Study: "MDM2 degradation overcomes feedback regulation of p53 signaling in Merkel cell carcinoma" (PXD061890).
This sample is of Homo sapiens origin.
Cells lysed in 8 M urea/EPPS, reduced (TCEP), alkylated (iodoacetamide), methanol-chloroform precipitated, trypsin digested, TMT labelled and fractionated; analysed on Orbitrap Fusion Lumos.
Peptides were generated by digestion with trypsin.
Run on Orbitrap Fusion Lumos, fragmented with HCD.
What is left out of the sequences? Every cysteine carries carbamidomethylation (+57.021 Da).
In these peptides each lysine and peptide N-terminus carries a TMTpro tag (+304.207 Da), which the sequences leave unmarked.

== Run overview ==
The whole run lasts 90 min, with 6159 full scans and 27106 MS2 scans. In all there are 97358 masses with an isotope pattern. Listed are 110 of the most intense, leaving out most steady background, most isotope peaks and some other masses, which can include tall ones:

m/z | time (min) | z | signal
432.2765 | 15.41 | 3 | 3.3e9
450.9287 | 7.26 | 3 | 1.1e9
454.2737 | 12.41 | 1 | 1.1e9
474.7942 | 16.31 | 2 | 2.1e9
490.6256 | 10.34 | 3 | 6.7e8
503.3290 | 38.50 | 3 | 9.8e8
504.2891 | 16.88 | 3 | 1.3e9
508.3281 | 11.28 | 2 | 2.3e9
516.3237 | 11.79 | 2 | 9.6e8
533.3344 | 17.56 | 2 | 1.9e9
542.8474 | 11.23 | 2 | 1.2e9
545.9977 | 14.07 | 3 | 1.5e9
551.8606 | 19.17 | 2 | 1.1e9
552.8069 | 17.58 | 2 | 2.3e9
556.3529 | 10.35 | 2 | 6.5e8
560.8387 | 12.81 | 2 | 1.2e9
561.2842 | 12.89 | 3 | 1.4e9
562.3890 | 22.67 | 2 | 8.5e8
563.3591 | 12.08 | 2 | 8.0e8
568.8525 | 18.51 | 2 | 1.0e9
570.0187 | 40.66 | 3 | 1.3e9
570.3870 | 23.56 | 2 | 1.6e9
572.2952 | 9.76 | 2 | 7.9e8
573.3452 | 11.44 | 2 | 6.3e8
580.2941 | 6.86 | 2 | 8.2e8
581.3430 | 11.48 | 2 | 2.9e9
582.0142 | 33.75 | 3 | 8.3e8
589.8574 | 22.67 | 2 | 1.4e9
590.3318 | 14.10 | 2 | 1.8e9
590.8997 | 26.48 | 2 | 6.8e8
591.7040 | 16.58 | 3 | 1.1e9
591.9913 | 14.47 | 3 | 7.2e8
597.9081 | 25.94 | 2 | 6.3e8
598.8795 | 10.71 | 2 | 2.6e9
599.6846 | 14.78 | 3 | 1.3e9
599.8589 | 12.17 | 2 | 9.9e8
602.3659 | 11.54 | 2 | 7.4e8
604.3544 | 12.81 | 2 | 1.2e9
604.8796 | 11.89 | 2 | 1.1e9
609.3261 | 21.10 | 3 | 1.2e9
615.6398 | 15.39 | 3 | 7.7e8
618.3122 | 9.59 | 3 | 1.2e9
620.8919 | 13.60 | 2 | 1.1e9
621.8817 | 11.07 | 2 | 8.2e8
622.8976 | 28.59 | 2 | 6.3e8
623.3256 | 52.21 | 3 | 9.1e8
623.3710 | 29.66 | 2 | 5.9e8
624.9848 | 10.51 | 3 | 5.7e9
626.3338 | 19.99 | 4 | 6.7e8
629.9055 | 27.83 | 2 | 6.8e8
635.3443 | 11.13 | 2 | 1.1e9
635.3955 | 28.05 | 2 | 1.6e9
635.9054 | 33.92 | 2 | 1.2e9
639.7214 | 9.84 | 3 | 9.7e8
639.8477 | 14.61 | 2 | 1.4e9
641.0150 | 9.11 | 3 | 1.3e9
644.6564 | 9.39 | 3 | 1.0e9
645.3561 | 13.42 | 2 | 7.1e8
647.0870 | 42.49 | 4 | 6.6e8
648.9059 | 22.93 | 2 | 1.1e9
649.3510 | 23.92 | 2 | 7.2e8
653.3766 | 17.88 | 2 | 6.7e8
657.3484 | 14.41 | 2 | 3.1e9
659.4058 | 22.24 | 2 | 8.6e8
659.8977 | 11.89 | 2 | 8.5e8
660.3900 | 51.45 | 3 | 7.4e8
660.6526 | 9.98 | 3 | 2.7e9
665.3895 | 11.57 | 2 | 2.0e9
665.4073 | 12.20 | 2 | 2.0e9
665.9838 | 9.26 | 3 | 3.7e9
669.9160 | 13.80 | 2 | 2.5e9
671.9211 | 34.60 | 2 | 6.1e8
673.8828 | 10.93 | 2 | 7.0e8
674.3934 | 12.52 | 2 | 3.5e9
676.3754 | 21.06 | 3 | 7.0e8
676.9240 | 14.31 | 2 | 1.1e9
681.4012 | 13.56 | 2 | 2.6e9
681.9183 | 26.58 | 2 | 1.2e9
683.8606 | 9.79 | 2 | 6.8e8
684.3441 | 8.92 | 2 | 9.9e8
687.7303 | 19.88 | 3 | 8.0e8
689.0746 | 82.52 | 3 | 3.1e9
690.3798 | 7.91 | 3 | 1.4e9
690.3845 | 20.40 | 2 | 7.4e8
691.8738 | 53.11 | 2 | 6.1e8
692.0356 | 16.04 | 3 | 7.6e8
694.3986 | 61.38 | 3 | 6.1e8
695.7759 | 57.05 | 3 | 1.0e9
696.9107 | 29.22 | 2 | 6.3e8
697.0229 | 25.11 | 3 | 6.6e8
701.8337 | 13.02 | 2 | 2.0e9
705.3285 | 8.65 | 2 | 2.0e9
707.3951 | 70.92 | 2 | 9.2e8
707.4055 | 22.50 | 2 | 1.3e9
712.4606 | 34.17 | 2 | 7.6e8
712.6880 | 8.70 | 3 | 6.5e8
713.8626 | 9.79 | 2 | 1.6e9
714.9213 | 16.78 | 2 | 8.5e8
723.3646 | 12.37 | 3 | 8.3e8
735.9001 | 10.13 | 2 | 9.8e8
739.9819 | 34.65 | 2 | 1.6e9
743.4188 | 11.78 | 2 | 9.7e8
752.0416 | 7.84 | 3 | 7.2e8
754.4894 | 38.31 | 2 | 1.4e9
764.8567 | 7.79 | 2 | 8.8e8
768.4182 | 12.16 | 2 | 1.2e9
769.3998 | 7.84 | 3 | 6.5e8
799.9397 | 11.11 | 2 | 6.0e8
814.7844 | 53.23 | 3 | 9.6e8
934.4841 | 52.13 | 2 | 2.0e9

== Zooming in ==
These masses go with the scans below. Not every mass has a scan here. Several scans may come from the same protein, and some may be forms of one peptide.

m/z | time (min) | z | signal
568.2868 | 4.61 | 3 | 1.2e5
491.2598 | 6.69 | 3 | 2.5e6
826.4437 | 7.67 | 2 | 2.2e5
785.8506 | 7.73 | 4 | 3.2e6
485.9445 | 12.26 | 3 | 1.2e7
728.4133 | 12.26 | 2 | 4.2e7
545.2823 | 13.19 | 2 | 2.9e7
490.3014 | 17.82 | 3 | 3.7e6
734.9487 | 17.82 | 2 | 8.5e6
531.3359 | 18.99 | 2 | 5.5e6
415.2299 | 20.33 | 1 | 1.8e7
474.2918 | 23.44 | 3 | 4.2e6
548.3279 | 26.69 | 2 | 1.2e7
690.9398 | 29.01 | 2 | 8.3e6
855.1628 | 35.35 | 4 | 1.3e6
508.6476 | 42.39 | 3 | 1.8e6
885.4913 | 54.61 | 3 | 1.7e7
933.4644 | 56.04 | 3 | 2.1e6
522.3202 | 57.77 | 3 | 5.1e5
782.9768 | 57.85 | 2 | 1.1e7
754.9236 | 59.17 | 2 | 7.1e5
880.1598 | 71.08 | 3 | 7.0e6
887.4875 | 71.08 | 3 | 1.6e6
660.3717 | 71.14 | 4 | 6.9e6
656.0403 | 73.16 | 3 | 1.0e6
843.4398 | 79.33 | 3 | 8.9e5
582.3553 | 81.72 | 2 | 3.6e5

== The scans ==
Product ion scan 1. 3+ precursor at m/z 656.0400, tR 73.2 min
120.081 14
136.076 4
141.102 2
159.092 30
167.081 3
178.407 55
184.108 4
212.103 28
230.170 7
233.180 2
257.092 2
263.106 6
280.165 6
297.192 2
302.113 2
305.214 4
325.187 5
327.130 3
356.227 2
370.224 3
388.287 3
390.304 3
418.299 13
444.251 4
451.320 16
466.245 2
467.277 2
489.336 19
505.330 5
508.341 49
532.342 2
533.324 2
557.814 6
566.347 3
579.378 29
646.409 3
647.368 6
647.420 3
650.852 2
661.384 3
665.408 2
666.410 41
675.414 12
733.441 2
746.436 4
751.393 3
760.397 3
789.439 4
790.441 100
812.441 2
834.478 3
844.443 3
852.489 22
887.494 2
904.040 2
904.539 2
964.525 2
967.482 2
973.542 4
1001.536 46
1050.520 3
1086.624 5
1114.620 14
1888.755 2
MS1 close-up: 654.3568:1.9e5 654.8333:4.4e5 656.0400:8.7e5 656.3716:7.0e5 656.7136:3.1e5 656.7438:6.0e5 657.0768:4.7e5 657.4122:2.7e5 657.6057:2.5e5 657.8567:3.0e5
Possible sequences:
- LAWDPNIWSAGK - 0.99
From: Advillin (AVIL, O75366)
Peak identities: 159.09: Imm-W, 184.11: internal PN-CO, 212.10: internal PN, 302.11: internal WD, 305.21: cleaved tag, 325.19: internal PNI, 327.13: internal DPN, 390.30: a1, 418.30: b1, 451.32: y1, 489.34: b2, 508.34: y2, 579.38: y3, 647.42: a3, 666.41: y4, 675.41: b3, 790.44: b4, 834.48: y5-H2O, 852.49: y5, 887.49: b5, 973.54: a6, 1001.54: b6, 1086.62: a7, 1114.62: b7

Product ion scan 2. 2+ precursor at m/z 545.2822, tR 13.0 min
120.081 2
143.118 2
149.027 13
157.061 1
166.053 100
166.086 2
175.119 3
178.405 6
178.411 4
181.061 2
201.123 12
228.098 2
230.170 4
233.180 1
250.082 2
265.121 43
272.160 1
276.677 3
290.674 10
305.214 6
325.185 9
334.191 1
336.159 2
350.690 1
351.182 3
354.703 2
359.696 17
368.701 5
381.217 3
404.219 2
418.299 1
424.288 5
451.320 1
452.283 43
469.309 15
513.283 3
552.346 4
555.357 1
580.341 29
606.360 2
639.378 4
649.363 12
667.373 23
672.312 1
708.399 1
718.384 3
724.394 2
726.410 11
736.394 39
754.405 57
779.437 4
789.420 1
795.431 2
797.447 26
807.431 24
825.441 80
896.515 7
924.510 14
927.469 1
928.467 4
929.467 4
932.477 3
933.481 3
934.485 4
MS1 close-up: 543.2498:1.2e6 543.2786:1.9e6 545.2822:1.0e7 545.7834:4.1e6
Possible sequences:
- FQSSAVM[+15.9949] - 0.99
From: Histone H3.1 (H3C1, P68431) (or a close relative)
Peak identities: 120.08: Imm-F, 166.05: y1, 201.12: y2-CH4SO, 265.12: y2, 272.16: y3-CH4SO, 305.21: cleaved tag, 336.16: y3, 424.29: a1, 452.28: b1, 513.28: p-CH4SO^2, 552.35: a2, 580.34: b2, 639.38: a3, 649.36: b3-H2O, 667.37: b3, 726.41: a4, 736.39: b4-H2O, 754.41: b4, 797.45: a5, 807.43: b5-H2O, 825.44: b5, 896.52: a6, 924.51: b6

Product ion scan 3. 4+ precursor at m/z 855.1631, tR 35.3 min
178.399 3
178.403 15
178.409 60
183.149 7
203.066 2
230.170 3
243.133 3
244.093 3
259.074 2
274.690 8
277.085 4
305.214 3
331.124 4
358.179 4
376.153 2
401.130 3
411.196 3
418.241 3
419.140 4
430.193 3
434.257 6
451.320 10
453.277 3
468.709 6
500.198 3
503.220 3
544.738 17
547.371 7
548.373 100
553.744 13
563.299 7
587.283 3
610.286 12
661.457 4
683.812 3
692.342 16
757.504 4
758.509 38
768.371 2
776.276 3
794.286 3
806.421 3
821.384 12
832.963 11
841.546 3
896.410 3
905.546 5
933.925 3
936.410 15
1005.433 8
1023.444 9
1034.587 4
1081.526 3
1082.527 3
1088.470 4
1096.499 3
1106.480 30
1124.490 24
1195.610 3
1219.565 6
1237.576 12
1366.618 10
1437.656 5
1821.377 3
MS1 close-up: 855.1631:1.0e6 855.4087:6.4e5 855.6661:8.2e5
Possible sequences:
- EEEEDSTIEASDQVSDDTVEM[+15.9949]PLPK - 0.99
From: Nucleoprotein TPR (TPR, P12270)
Peak identities: 203.07: internal DS, 243.13: internal IE, 244.09: internal DQ, 259.07: internal EM[+15.9949]-H2O, 274.69: y2^2, 277.09: internal EM[+15.9949], 305.21: cleaved tag, 331.12: internal SDQ, 358.18: internal M[+15.9949]PL, 376.15: internal VEM[+15.9949], 419.14: internal SDDT, 430.19: internal SDQV, 434.26: b1, 451.32: y1, 453.28: y5^2, 548.37: y2, 563.30: b2, 661.46: y3, 692.34: b3, 758.51: y4, 821.38: b4, 841.55: y5-CH4SO, 905.55: y5, 936.41: b5, 1005.43: b6-H2O, 1023.44: b6, 1034.59: y6, 1082.53: y17-NH3^2, 1096.50: a7, 1106.48: b7-H2O, 1124.49: b7, 1219.57: b8-H2O, 1237.58: b8, 1366.62: b9, 1437.66: b10

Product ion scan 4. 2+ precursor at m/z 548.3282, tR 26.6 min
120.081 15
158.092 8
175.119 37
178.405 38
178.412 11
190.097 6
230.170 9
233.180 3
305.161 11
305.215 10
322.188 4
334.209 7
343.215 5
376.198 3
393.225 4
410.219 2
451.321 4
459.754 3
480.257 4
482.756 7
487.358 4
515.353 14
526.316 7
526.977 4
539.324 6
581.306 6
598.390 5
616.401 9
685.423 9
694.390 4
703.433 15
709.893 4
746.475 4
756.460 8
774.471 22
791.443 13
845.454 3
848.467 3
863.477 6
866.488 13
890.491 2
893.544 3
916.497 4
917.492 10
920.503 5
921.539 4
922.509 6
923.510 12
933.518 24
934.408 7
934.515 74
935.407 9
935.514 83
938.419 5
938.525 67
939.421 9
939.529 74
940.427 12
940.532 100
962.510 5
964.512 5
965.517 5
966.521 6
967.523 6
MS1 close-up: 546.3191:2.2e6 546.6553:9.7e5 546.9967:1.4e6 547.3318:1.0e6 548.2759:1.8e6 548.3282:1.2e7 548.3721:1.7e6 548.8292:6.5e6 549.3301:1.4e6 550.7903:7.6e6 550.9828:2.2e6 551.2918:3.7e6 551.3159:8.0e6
Possible sequences:
- PLTSAFR - 0.99
From: Advillin (AVIL, O75366)
Peak identities: 120.08: Imm-F, 158.09: y1-NH3, 175.12: y1, 305.16: y2-NH3, 305.22: cleaved tag, 322.19: y2, 376.20: y3-NH3, 393.23: y3, 480.26: y4, 487.36: a2, 515.35: b2, 539.32: p-H2O^2, 581.31: y5, 598.39: b3-H2O, 616.40: b3, 685.42: b4-H2O, 694.39: y6, 703.43: b4, 746.48: a5, 756.46: b5-H2O, 774.47: b5, 893.54: a6, 921.54: b6

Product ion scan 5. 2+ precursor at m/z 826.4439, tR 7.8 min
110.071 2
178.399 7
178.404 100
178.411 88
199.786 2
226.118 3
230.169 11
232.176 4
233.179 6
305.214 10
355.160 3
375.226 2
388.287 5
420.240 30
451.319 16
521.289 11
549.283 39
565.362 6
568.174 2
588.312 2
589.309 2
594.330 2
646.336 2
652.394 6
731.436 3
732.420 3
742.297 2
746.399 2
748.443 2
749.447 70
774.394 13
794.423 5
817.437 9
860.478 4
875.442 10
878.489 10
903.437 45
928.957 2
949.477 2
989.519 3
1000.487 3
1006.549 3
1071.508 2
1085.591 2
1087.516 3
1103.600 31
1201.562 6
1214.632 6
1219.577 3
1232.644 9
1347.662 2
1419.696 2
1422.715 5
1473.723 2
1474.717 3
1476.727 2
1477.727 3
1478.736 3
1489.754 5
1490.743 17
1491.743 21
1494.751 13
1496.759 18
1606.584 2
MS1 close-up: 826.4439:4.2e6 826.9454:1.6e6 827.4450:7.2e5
Possible sequences:
- DEPQEPSNK - 0.99
From: Nucleoprotein TPR (TPR, P12270)
Peak identities: 226.12: internal PQ, 305.21: cleaved tag, 355.16: internal EPQ, 375.23: y4^2, 420.24: b1, 451.32: y1, 521.29: a2, 549.28: b2, 565.36: y2, 646.34: b3, 652.39: y3, 731.44: y4-H2O, 732.42: y4-NH3, 746.40: a4, 749.45: y4, 774.39: b4, 817.44: p-H2O^2, 860.48: y5-H2O, 875.44: a5, 878.49: y5, 903.44: b5, 989.52: y6-NH3, 1000.49: b6, 1006.55: y6, 1085.59: y7-H2O, 1087.52: b7, 1103.60: y7, 1201.56: b8, 1214.63: y8-H2O, 1232.64: y8

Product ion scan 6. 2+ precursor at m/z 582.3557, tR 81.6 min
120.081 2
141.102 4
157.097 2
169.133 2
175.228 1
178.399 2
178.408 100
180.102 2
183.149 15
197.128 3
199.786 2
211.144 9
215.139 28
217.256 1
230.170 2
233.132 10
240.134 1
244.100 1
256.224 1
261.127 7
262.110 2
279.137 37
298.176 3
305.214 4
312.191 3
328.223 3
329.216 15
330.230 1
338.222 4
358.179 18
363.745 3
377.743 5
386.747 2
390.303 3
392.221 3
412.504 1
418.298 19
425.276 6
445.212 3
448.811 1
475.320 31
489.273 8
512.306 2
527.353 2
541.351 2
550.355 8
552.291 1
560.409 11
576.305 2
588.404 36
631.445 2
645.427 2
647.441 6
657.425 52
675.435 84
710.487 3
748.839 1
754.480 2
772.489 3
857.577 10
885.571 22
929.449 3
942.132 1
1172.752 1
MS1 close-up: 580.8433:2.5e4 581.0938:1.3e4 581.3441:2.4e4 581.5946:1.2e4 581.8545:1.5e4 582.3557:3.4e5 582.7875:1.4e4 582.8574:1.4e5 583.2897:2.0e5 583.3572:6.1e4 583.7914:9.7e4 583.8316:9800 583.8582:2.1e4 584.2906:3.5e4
Possible sequences:
- LGISPLM[+15.9949]L - 0.99
From: Ankyrin repeat and KH domain-containing protein 1 (ANKHD1, Q8IWZ3) (or a close relative)
Peak identities: 183.15: internal PL-CO, 211.14: internal PL, 215.14: y2-CH4SO, 261.13: y2-H2O, 279.14: y2, 298.18: internal ISP, 305.21: cleaved tag, 328.22: y3-CH4SO, 358.18: internal PLM[+15.9949], 390.30: a1, 392.22: y3, 418.30: b1, 425.28: y4-CH4SO, 445.21: internal SPLM[+15.9949], 475.32: b2, 489.27: y4, 512.31: y5-CH4SO, 550.36: p-CH4SO^2, 560.41: a3, 576.31: y5, 588.40: b3, 647.44: a4, 657.43: b4-H2O, 675.44: b4, 754.48: b5-H2O, 772.49: b5, 857.58: a6, 885.57: b6

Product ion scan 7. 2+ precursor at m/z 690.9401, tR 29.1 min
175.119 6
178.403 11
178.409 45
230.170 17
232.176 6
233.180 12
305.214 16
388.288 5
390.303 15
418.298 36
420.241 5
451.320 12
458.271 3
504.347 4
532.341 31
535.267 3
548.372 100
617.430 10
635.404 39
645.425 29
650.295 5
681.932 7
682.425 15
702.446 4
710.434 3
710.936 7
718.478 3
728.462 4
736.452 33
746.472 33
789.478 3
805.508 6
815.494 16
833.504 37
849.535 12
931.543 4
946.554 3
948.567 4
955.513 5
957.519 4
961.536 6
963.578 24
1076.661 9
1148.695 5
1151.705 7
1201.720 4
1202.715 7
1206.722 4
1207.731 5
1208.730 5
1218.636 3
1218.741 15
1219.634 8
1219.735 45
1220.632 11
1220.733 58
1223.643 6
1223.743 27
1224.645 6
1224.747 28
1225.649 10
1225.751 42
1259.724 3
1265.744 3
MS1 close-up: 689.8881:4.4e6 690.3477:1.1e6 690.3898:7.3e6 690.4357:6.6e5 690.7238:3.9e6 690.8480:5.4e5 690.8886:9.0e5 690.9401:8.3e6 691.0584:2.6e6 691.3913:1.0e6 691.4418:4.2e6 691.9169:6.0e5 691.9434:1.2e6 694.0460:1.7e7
Possible sequences:
- LNLTSPK - 0.99
From: Ankyrin repeat and KH domain-containing protein 1 (ANKHD1, Q8IWZ3)
Peak identities: 305.21: cleaved tag, 390.30: a1, 418.30: b1, 451.32: y1, 504.35: a2, 532.34: b2, 548.37: y2, 617.43: a3, 635.40: y3, 645.43: b3, 681.93: p-H2O^2, 682.43: p-NH3^2, 718.48: a4, 728.46: b4-H2O, 736.45: y4, 746.47: b4, 805.51: a5, 815.49: b5-H2O, 833.50: b5, 849.54: y5, 946.55: y6-NH3, 963.58: y6

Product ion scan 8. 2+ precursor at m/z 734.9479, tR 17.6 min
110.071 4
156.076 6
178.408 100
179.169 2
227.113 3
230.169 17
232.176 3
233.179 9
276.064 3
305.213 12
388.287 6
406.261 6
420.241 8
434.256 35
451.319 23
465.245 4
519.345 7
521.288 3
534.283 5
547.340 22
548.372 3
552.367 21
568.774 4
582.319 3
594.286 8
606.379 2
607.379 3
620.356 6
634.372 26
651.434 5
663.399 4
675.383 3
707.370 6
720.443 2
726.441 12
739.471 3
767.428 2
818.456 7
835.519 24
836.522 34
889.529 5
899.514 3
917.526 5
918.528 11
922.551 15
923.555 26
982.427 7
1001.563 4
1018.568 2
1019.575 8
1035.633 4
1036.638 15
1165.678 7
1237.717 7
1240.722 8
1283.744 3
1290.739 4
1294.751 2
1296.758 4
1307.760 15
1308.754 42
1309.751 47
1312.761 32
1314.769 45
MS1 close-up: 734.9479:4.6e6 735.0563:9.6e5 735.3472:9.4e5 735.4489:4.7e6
Possible sequences:
- EISPSVTK - 0.99
From: RING1 and YY1-binding protein (RYBP, Q8N488)
Peak identities: 305.21: cleaved tag, 406.26: a1, 434.26: b1, 451.32: y1, 519.35: a2, 547.34: b2, 552.37: y2, 606.38: a3, 634.37: b3, 651.43: y3, 818.46: b5, 835.52: y5, 889.53: a6, 899.51: b6-H2O, 917.53: b6, 922.55: y6, 1018.57: b7, 1035.63: y7

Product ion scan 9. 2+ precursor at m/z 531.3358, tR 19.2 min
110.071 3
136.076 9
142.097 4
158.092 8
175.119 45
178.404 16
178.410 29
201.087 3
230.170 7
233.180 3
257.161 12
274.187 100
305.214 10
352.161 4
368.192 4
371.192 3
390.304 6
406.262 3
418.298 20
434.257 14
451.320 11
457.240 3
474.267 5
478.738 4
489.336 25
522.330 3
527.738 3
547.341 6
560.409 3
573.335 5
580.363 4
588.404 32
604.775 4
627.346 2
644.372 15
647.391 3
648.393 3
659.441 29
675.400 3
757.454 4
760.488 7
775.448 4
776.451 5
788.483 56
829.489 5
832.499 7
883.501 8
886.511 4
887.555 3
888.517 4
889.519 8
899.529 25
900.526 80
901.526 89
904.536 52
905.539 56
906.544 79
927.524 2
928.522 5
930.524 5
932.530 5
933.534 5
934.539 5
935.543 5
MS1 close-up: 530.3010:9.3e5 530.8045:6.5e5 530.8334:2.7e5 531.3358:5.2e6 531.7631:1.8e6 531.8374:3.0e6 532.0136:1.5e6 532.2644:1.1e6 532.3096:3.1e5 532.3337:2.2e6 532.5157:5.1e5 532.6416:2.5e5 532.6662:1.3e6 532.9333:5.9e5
Possible sequences:
- LAVAEVR - 0.99
From: Nucleoprotein TPR (TPR, P12270)
Peak identities: 158.09: y1-NH3, 175.12: y1, 257.16: y2-NH3, 274.19: y2, 305.21: cleaved tag, 371.19: internal AVAE, 390.30: a1, 418.30: b1, 457.24: y4-NH3, 474.27: y4, 489.34: b2, 522.33: p-H2O^2, 560.41: a3, 573.34: y5, 588.40: b3, 627.35: y6-NH3, 644.37: y6, 659.44: b4, 760.49: a5, 788.48: b5, 887.56: b6

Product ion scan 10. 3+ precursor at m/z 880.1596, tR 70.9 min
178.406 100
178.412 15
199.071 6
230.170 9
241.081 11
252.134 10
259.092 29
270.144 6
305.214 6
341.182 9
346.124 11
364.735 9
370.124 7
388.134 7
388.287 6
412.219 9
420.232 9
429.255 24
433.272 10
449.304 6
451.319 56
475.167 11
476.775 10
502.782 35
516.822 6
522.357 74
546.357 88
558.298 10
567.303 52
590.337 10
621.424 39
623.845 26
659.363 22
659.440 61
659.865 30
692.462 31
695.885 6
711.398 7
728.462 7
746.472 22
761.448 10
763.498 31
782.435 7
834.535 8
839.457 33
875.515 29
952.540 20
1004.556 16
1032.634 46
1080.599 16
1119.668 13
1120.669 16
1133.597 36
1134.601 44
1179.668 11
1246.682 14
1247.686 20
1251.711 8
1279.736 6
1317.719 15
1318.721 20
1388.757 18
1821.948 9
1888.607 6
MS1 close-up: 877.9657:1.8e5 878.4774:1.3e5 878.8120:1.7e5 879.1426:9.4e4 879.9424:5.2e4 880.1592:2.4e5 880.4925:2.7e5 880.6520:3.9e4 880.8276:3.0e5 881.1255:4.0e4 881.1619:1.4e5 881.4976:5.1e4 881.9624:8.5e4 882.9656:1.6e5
Possible sequences:
- GAILSEEELAAMSPTAAAVAK - 0.99
From: Nucleoprotein TPR (TPR, P12270)
Peak identities: 241.08: internal EE-H2O, 252.13: internal PTA-H2O, 259.09: internal EE, 270.14: internal PTA, 305.21: cleaved tag, 341.18: internal PTAA, 346.12: internal SEE, 370.12: internal EEE-H2O, 388.13: internal EEE, 412.22: internal PTAAA, 433.27: b2, 451.32: y1, 475.17: internal SEEE, 516.82: y8^2, 522.36: y2, 546.36: b3, 621.42: y3, 659.44: b4, 692.46: y4, 728.46: b5-H2O, 746.47: b5, 763.50: y5, 834.54: y6, 875.52: b6, 1004.56: b7, 1032.63: y8, 1119.67: y9, 1120.67: y9 isotope, 1133.60: b8, 1134.60: b8 isotope, 1246.68: b9, 1247.69: b9 isotope, 1317.72: b10, 1318.72: b10 isotope, 1388.76: b11

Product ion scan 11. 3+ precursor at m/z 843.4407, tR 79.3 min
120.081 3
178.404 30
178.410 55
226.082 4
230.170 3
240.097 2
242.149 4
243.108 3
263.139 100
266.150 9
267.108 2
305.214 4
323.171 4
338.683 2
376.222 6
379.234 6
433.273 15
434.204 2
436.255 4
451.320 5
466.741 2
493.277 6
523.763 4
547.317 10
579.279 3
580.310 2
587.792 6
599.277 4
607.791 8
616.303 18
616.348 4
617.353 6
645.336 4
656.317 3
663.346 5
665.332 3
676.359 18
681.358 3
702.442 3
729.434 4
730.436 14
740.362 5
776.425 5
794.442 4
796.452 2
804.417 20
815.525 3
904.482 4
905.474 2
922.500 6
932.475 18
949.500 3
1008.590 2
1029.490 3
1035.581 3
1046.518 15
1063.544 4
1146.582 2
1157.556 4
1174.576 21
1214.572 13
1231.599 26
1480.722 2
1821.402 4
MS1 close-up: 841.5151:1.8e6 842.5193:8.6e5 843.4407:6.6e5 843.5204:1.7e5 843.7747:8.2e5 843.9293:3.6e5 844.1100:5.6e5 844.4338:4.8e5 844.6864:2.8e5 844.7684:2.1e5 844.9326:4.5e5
Possible sequences:
- QNEQQNQGPPALNSTIQLPF - 0.99
From: Transcription factor Dp-2 (TFDP2, Q14188)
Peak identities: 120.08: Imm-F, 242.15: internal IQ, 243.11: internal QN, 263.14: y2, 266.15: internal PPA, 305.21: cleaved tag, 323.17: internal GPPA, 376.22: y3, 379.23: internal PPAL, 433.27: b1, 493.28: internal PPALN, 547.32: b2, 580.31: internal PPALNS, 676.36: b3, 776.43: a4, 804.42: b4, 904.48: a5, 932.48: b5, 1029.49: b6-NH3, 1046.52: b6, 1146.58: a7, 1157.56: b7-NH3, 1174.58: b7, 1214.57: b8-NH3, 1231.60: b8

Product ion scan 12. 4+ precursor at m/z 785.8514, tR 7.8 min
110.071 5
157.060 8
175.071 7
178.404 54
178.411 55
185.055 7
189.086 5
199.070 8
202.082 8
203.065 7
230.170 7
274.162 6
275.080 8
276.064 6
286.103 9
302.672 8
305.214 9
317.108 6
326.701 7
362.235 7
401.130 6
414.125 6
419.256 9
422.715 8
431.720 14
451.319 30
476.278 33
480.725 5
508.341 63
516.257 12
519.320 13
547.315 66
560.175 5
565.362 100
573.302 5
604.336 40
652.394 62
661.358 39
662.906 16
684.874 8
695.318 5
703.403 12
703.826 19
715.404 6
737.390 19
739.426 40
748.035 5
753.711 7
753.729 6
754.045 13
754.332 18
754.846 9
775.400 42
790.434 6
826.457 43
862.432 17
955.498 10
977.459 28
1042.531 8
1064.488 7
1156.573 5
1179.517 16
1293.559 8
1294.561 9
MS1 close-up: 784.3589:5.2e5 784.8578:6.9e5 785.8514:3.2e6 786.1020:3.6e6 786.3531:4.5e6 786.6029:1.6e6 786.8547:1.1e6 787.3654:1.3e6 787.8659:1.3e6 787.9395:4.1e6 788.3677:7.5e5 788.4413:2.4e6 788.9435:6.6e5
Possible sequences:
- GGGAGGNSDSDNLDSTDCNSESSSGGK - 0.99
From: Ankyrin repeat and KH domain-containing protein 1 (ANKHD1, Q8IWZ3)
Peak identities: 157.06: internal SS-H2O, 175.07: internal SS, 185.06: internal SD-H2O, 189.09: internal ST, 202.08: internal NS, 203.07: internal SD, 275.08: internal CN, 276.06: internal DC, 305.21: cleaved tag, 317.11: internal NSD, 326.70: y4^2, 362.24: b1, 419.26: b2, 451.32: y1, 476.28: b3, 508.34: y2, 519.32: a4, 547.32: b4, 565.36: y3, 604.34: b5, 652.39: y4, 661.36: b6, 739.43: y5, 775.40: b7, 826.46: y6, 862.43: b8, 955.50: y7, 977.46: b9, 1042.53: y8, 1064.49: b10, 1156.57: y9, 1179.52: b11, 1293.56: b12, 1294.56: b12 isotope

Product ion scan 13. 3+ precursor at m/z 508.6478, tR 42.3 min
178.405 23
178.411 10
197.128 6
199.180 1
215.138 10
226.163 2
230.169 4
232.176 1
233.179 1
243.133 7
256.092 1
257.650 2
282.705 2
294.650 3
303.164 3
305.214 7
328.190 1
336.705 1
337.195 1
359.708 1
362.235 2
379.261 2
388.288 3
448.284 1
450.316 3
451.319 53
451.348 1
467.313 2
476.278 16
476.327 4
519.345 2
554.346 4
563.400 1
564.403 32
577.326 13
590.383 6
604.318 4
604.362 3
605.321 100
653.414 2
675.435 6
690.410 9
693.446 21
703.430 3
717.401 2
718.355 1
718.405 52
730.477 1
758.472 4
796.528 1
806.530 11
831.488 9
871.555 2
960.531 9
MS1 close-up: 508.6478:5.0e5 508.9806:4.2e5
Possible sequences:
- GNEILELK - 0.99
From: Nucleoprotein TPR (TPR, P12270)
Peak identities: 215.14: internal EI-CO, 226.16: y1^2, 243.13: internal EI, 282.71: y2^2, 305.21: cleaved tag, 362.24: b1, 448.28: a2, 451.32: y1, 476.28: b2, 564.40: y2, 577.33: a3, 605.32: b3, 675.44: y3-H2O, 690.41: a4, 693.45: y3, 718.41: b4, 806.53: y4, 831.49: b5, 960.53: b6

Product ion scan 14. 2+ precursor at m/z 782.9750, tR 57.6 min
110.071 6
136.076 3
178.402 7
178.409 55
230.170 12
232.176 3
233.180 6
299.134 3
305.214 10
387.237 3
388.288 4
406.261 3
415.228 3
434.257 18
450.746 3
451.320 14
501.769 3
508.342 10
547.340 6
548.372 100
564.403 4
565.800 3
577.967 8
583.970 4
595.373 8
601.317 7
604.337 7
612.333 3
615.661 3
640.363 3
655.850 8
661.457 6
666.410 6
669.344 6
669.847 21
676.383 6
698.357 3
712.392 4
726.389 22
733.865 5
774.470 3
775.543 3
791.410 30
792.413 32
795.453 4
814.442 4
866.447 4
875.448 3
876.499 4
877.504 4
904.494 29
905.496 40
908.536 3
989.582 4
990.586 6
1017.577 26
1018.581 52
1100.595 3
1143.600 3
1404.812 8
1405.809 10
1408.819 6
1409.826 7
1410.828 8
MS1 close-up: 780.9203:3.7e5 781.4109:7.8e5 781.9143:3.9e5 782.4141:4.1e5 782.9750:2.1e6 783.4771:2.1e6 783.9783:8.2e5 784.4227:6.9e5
Possible sequences:
- ELEDLIPK - 0.95
From: Ankyrin repeat and KH domain-containing protein 1 (ANKHD1, Q8IWZ3)
Peak identities: 305.21: cleaved tag, 406.26: a1, 434.26: b1, 451.32: y1, 547.34: b2, 548.37: y2, 661.46: y3, 676.38: b3, 791.41: b4, 876.50: a5, 877.50: a5 isotope, 904.49: b5, 989.58: a6, 1017.58: b6

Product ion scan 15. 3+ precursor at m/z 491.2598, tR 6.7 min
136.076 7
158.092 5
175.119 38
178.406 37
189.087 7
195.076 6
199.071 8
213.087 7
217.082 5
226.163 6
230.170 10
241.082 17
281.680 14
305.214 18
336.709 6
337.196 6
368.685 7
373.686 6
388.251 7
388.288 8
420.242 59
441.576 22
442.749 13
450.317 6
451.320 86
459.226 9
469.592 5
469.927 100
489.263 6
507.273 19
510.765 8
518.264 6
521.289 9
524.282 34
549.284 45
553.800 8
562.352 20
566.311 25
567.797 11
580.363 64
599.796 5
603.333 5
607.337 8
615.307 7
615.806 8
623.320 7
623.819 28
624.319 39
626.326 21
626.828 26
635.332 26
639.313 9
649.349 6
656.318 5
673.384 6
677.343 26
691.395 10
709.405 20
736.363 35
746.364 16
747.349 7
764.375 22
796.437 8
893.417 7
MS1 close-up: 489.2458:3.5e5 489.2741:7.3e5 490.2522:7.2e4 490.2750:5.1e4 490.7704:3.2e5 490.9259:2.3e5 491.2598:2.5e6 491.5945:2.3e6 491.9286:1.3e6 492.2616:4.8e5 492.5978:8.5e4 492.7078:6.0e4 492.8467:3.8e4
Possible sequences:
- M[+15.9949]QRPDSYVR - 0.90
From: (Lyso)-N-acylphosphatidylethanolamine lipase (ABHD4, Q8TB40)
Peak identities: 136.08: Imm-Y, 158.09: y1-NH3, 175.12: y1, 305.21: cleaved tag, 368.69: y6^2, 469.93: p-CH4SO^3, 510.77: y8^2, 518.26: b6^2, 524.28: y4, 599.80: b7^2, 639.31: y5, 736.36: y6

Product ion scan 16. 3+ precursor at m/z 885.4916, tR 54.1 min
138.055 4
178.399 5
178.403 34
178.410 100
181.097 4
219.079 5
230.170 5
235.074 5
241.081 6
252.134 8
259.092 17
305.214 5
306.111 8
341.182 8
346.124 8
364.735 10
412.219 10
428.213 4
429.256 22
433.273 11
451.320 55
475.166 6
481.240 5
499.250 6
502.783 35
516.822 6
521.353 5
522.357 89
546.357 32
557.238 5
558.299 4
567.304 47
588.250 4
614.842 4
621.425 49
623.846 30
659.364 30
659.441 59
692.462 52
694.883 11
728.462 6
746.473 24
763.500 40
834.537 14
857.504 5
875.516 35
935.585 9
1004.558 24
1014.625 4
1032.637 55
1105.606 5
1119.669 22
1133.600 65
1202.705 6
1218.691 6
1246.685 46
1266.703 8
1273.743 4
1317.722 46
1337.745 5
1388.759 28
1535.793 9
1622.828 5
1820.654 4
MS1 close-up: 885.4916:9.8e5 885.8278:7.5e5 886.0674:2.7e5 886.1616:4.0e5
Against scan 10, this peptide measures about 16.00 Da heavier. Recurring here: that scan's y2, y3, y4, y5, y6, y8, y8^2 and y9.
Possible sequences:
- GAILSEEELAAM[+15.9949]SPTAAAVAK - 0.99
From: Nucleoprotein TPR (TPR, P12270)
Peak identities: 219.08: internal AM[+15.9949], 235.07: internal M[+15.9949]S, 241.08: internal EE-H2O, 259.09: internal EE, 305.21: cleaved tag, 306.11: internal AM[+15.9949]S, 341.18: internal PTAA, 346.12: internal SEE, 412.22: internal PTAAA, 433.27: b2, 451.32: y1, 475.17: internal SEEE, 516.82: y8^2, 522.36: y2, 546.36: b3, 621.43: y3, 659.44: b4, 692.46: y4, 728.46: b5-H2O, 746.47: b5, 763.50: y5, 834.54: y6, 857.50: b6-H2O, 875.52: b6, 935.59: y7, 1004.56: b7, 1014.63: y8-H2O, 1032.64: y8, 1105.61: a8, 1119.67: y9, 1133.60: b8, 1202.71: y10-CH4SO, 1218.69: a9, 1246.69: b9, 1266.70: y10, 1273.74: y11-CH4SO, 1317.72: b10, 1337.75: y11, 1388.76: b11, 1535.79: b12, 1622.83: b13

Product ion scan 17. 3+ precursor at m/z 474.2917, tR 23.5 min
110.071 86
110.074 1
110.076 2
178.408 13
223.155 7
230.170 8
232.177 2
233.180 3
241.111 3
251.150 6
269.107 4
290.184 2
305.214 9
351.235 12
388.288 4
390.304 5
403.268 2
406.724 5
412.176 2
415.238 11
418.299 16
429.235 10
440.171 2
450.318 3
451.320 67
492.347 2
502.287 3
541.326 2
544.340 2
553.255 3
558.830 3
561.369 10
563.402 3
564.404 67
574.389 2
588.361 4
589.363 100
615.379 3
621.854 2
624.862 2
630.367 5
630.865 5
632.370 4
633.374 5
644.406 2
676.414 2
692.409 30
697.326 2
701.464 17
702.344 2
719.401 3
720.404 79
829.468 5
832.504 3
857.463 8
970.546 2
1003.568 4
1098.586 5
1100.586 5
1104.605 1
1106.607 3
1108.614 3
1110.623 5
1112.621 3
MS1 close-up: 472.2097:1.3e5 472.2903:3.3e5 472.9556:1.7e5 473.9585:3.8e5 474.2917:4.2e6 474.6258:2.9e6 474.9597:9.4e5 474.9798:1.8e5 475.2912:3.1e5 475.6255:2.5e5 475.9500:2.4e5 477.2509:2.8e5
Possible sequences:
- IGNMHLK - 0.95
From: Ankyrin repeat and KH domain-containing protein 1 (ANKHD1, Q8IWZ3)
Peak identities: 110.07: Imm-H, 223.16: internal HL-CO, 241.11: internal MH-CO, 251.15: internal HL, 269.11: internal MH, 305.21: cleaved tag, 351.24: y3^2, 390.30: a1, 418.30: b1, 429.24: b5^2, 440.17: internal GNMH, 451.32: y1, 502.29: y6^2, 561.37: a3, 564.40: y2, 589.36: b3, 692.41: a4, 701.46: y3, 720.40: b4, 829.47: a5, 832.50: y4, 857.46: b5, 970.55: b6, 1003.57: y6

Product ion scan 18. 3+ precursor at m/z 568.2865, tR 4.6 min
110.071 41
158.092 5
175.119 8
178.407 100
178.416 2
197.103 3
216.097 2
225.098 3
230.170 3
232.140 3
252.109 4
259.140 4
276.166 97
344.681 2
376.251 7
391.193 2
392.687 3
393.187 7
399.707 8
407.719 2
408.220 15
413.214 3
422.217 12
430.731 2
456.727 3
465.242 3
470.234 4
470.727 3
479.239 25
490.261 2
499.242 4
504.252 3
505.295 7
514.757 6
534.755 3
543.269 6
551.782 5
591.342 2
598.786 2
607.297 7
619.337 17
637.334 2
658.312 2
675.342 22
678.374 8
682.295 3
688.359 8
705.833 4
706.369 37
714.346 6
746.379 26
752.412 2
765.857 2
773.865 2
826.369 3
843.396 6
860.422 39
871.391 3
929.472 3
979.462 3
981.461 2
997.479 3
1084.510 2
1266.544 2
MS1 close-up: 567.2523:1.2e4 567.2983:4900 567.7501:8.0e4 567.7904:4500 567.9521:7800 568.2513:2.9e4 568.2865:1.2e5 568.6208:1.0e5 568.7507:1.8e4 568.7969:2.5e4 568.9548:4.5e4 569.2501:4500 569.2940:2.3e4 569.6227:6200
Possible sequences:
- AENSHNAGQVDTR - 0.99
From: Ankyrin repeat and KH domain-containing protein 1 (ANKHD1, Q8IWZ3)
Peak identities: 110.07: Imm-H, 158.09: y1-NH3, 175.12: y1, 197.10: internal SH-CO, 225.10: internal SH, 252.11: internal HN, 259.14: y2-NH3, 276.17: y2, 376.25: b1, 391.19: y3, 413.21: b5-H2O^2, 422.22: b5^2, 470.23: b6-H2O^2, 470.73: b6-NH3^2, 479.24: b6^2, 490.26: y4, 499.24: y9^2, 505.30: b2, 514.76: b7^2, 534.76: b8-NH3^2, 543.27: b8^2, 591.34: a3, 598.79: b9-NH3^2, 607.30: b9^2, 619.34: b3, 658.31: y6-NH3, 675.34: y6, 678.37: a4, 688.36: b4-H2O, 705.83: b11-NH3^2, 706.37: b4, 714.35: b11^2, 746.38: y7, 843.40: y8-NH3, 860.42: y8, 979.46: y9-H2O, 997.48: y9, 1084.51: y10

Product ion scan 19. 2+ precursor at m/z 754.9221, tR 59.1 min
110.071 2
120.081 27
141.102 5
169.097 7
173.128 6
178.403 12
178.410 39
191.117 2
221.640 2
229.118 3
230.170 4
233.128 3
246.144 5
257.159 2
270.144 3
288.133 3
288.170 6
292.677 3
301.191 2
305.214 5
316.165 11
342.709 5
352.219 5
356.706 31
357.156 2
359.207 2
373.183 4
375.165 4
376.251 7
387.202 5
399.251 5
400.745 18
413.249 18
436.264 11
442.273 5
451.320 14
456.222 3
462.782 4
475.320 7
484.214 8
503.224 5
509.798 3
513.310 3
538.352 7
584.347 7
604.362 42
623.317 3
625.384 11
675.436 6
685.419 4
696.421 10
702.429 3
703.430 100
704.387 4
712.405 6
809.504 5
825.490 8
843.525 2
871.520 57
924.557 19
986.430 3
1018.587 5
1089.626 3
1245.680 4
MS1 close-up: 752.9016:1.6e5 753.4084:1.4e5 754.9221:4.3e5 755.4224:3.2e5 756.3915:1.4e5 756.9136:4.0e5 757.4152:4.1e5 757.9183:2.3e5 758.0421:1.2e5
Possible sequences:
- AVEVPAFASSLN - 0.90
From: Advillin (AVIL, O75366)
Peak identities: 120.08: Imm-F, 141.10: internal PA-CO, 169.10: internal PA, 229.12: y2-NH3, 246.14: y2, 305.21: cleaved tag, 316.17: internal PAF, 376.25: b1, 387.20: internal PAFA, 475.32: b2, 604.36: b3, 675.44: a4, 685.42: b4-H2O, 703.43: b4, 843.53: a6, 871.52: b6, 1018.59: b7, 1089.63: b8, 1245.68: b10-H2O

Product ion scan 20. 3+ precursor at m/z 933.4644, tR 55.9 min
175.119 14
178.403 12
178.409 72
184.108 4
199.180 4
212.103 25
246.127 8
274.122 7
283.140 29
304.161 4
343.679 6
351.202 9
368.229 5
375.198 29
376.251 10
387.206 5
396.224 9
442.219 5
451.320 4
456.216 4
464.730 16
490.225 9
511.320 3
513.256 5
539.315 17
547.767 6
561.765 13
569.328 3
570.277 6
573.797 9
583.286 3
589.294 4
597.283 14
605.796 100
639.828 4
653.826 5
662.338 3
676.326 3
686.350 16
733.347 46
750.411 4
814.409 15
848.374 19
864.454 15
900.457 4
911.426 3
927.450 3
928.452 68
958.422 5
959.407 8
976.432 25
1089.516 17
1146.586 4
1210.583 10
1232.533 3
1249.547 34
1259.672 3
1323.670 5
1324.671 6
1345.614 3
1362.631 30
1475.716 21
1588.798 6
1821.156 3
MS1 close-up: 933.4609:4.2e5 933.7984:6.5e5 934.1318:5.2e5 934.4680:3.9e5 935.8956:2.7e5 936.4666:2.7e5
Possible sequences:
- AYM[+15.9949]QNPNAIILCIQDGSVDAER - 0.99
From: Dynamin-like GTPase OPA1, mitochondrial (OPA1, O60313)
Peak identities: 175.12: y1, 184.11: internal NP-CO, 212.10: internal NP, 246.13: internal LC-CO, 274.12: internal LC, 283.14: internal PNA, 304.16: y2, 375.20: y3, 376.25: b1, 387.21: internal ILC, 396.22: internal PNAI, 490.23: y4, 511.32: a2, 539.32: b2, 589.29: y5, 676.33: y6, 686.35: b3, 733.35: y7, 750.41: b4-CH4SO, 814.41: b4, 848.37: y8, 864.45: b5-CH4SO, 900.46: a5, 911.43: b5-NH3, 928.45: b5, 958.42: y9-H2O, 959.41: y9-NH3, 976.43: y9, 1089.52: y10, 1146.59: b8-CH4SO, 1210.58: b8, 1249.55: y11, 1259.67: b9-CH4SO, 1323.67: b9, 1324.67: b9 isotope, 1345.61: y12-NH3, 1362.63: y12, 1475.72: y13, 1588.80: y14

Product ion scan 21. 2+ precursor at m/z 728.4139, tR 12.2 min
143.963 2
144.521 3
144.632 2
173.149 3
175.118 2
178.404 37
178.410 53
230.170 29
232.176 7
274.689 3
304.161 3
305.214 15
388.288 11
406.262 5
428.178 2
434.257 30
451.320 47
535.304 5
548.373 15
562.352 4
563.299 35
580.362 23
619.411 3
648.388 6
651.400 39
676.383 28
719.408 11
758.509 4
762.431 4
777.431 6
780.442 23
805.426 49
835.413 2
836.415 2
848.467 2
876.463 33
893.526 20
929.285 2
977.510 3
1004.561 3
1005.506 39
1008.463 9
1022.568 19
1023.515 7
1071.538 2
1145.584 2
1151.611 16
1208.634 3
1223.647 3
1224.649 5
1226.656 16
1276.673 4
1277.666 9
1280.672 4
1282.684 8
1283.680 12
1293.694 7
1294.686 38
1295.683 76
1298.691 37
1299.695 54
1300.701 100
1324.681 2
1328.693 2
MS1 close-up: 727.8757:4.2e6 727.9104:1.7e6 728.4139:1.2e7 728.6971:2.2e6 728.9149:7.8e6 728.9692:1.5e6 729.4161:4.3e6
Possible sequences:
- EELEAEK - 0.99
From: Nucleoprotein TPR (TPR, P12270)
Peak identities: 305.21: cleaved tag, 406.26: a1, 434.26: b1, 451.32: y1, 535.30: a2, 562.35: y2-H2O, 563.30: b2, 580.36: y2, 648.39: a3, 651.40: y3, 676.38: b3, 719.41: p-H2O^2, 762.43: y4-H2O, 777.43: a4, 780.44: y4, 805.43: b4, 848.47: a5, 876.46: b5, 893.53: y5, 977.51: a6, 1004.56: y6-H2O, 1005.51: b6, 1022.57: y6

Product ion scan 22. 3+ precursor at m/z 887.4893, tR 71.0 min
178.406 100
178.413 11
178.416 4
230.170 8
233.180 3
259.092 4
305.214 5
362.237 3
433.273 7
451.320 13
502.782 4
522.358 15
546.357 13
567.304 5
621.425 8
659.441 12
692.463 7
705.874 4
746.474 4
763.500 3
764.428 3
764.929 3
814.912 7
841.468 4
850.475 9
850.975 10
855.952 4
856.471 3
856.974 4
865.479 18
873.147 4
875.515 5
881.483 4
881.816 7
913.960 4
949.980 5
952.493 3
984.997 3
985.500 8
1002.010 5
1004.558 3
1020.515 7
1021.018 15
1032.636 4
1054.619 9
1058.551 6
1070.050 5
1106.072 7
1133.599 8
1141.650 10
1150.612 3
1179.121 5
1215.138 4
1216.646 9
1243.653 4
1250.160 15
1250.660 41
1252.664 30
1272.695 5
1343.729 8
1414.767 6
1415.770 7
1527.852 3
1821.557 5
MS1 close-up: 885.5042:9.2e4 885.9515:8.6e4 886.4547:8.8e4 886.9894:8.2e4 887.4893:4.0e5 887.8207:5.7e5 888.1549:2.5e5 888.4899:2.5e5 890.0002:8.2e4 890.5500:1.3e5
Possible sequences: unknown

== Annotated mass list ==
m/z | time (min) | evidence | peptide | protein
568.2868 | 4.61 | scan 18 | AENSHNAGQVDTR | ANKHD1
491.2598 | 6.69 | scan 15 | M[+15.9949]QRPDSYVR | ABHD4
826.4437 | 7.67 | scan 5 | DEPQEPSNK | TPR
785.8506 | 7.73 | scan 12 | GGGAGGNSDSDNLDSTDCNSESSSGGK | ANKHD1
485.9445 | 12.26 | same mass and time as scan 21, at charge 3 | EELEAEK | TPR
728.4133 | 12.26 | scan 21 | EELEAEK | TPR
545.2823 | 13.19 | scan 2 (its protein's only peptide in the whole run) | FQSSAVM[+15.9949] | H3C1 (or a close relative) (rests on one peptide)
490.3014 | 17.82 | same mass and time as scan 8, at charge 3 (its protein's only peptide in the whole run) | EISPSVTK | RYBP (rests on one peptide)
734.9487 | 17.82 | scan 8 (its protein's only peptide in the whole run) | EISPSVTK | RYBP (rests on one peptide)
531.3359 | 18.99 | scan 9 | LAVAEVR | TPR
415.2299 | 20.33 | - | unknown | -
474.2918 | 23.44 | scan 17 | IGNMHLK | ANKHD1
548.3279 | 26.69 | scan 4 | PLTSAFR | AVIL
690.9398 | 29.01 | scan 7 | LNLTSPK | ANKHD1
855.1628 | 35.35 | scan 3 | EEEEDSTIEASDQVSDDTVEM[+15.9949]PLPK | TPR
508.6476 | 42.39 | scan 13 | GNEILELK | TPR
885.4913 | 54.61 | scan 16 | GAILSEEELAAM[+15.9949]SPTAAAVAK | TPR
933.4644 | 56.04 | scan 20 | AYM[+15.9949]QNPNAIILCIQDGSVDAER | OPA1
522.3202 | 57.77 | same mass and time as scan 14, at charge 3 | ELEDLIPK | ANKHD1
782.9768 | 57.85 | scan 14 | ELEDLIPK | ANKHD1
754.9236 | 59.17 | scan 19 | AVEVPAFASSLN | AVIL
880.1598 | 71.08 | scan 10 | GAILSEEELAAMSPTAAAVAK | TPR
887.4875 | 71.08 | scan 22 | unknown | -
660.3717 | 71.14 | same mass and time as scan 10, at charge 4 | GAILSEEELAAMSPTAAAVAK | TPR
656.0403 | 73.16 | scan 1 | LAWDPNIWSAGK | AVIL
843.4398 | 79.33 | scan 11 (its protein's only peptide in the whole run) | QNEQQNQGPPALNSTIQLPF | TFDP2 (rests on one peptide)
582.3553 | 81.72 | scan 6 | LGISPLM[+15.9949]L | ANKHD1 (or a close relative)

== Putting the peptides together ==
- Scans 1, 4 and 19: 3 peptides of Advillin (AVIL, O75366). These scans cover residues 2-8, 527-538 and 709-720 of its 819 residues.
- Scans 3, 5, 9, 10, 13, 16 and 21: 6 peptides of Nucleoprotein TPR (TPR, P12270). These scans cover residues 118-124, 216-223, 367-387, 774-780, 1629-1637 and 1833-1857 of its 2363 residues.
- Scans 6, 7, 12, 14, 17 and 18: 6 peptides of Ankyrin repeat and KH domain-containing protein 1 (ANKHD1, Q8IWZ3). These scans cover residues 195-207, 1189-1196, 1584-1610, 1675-1681, 1769-1776 and 2533-2539 of its 2542 residues. 1 of the peptides could also come from a close relative.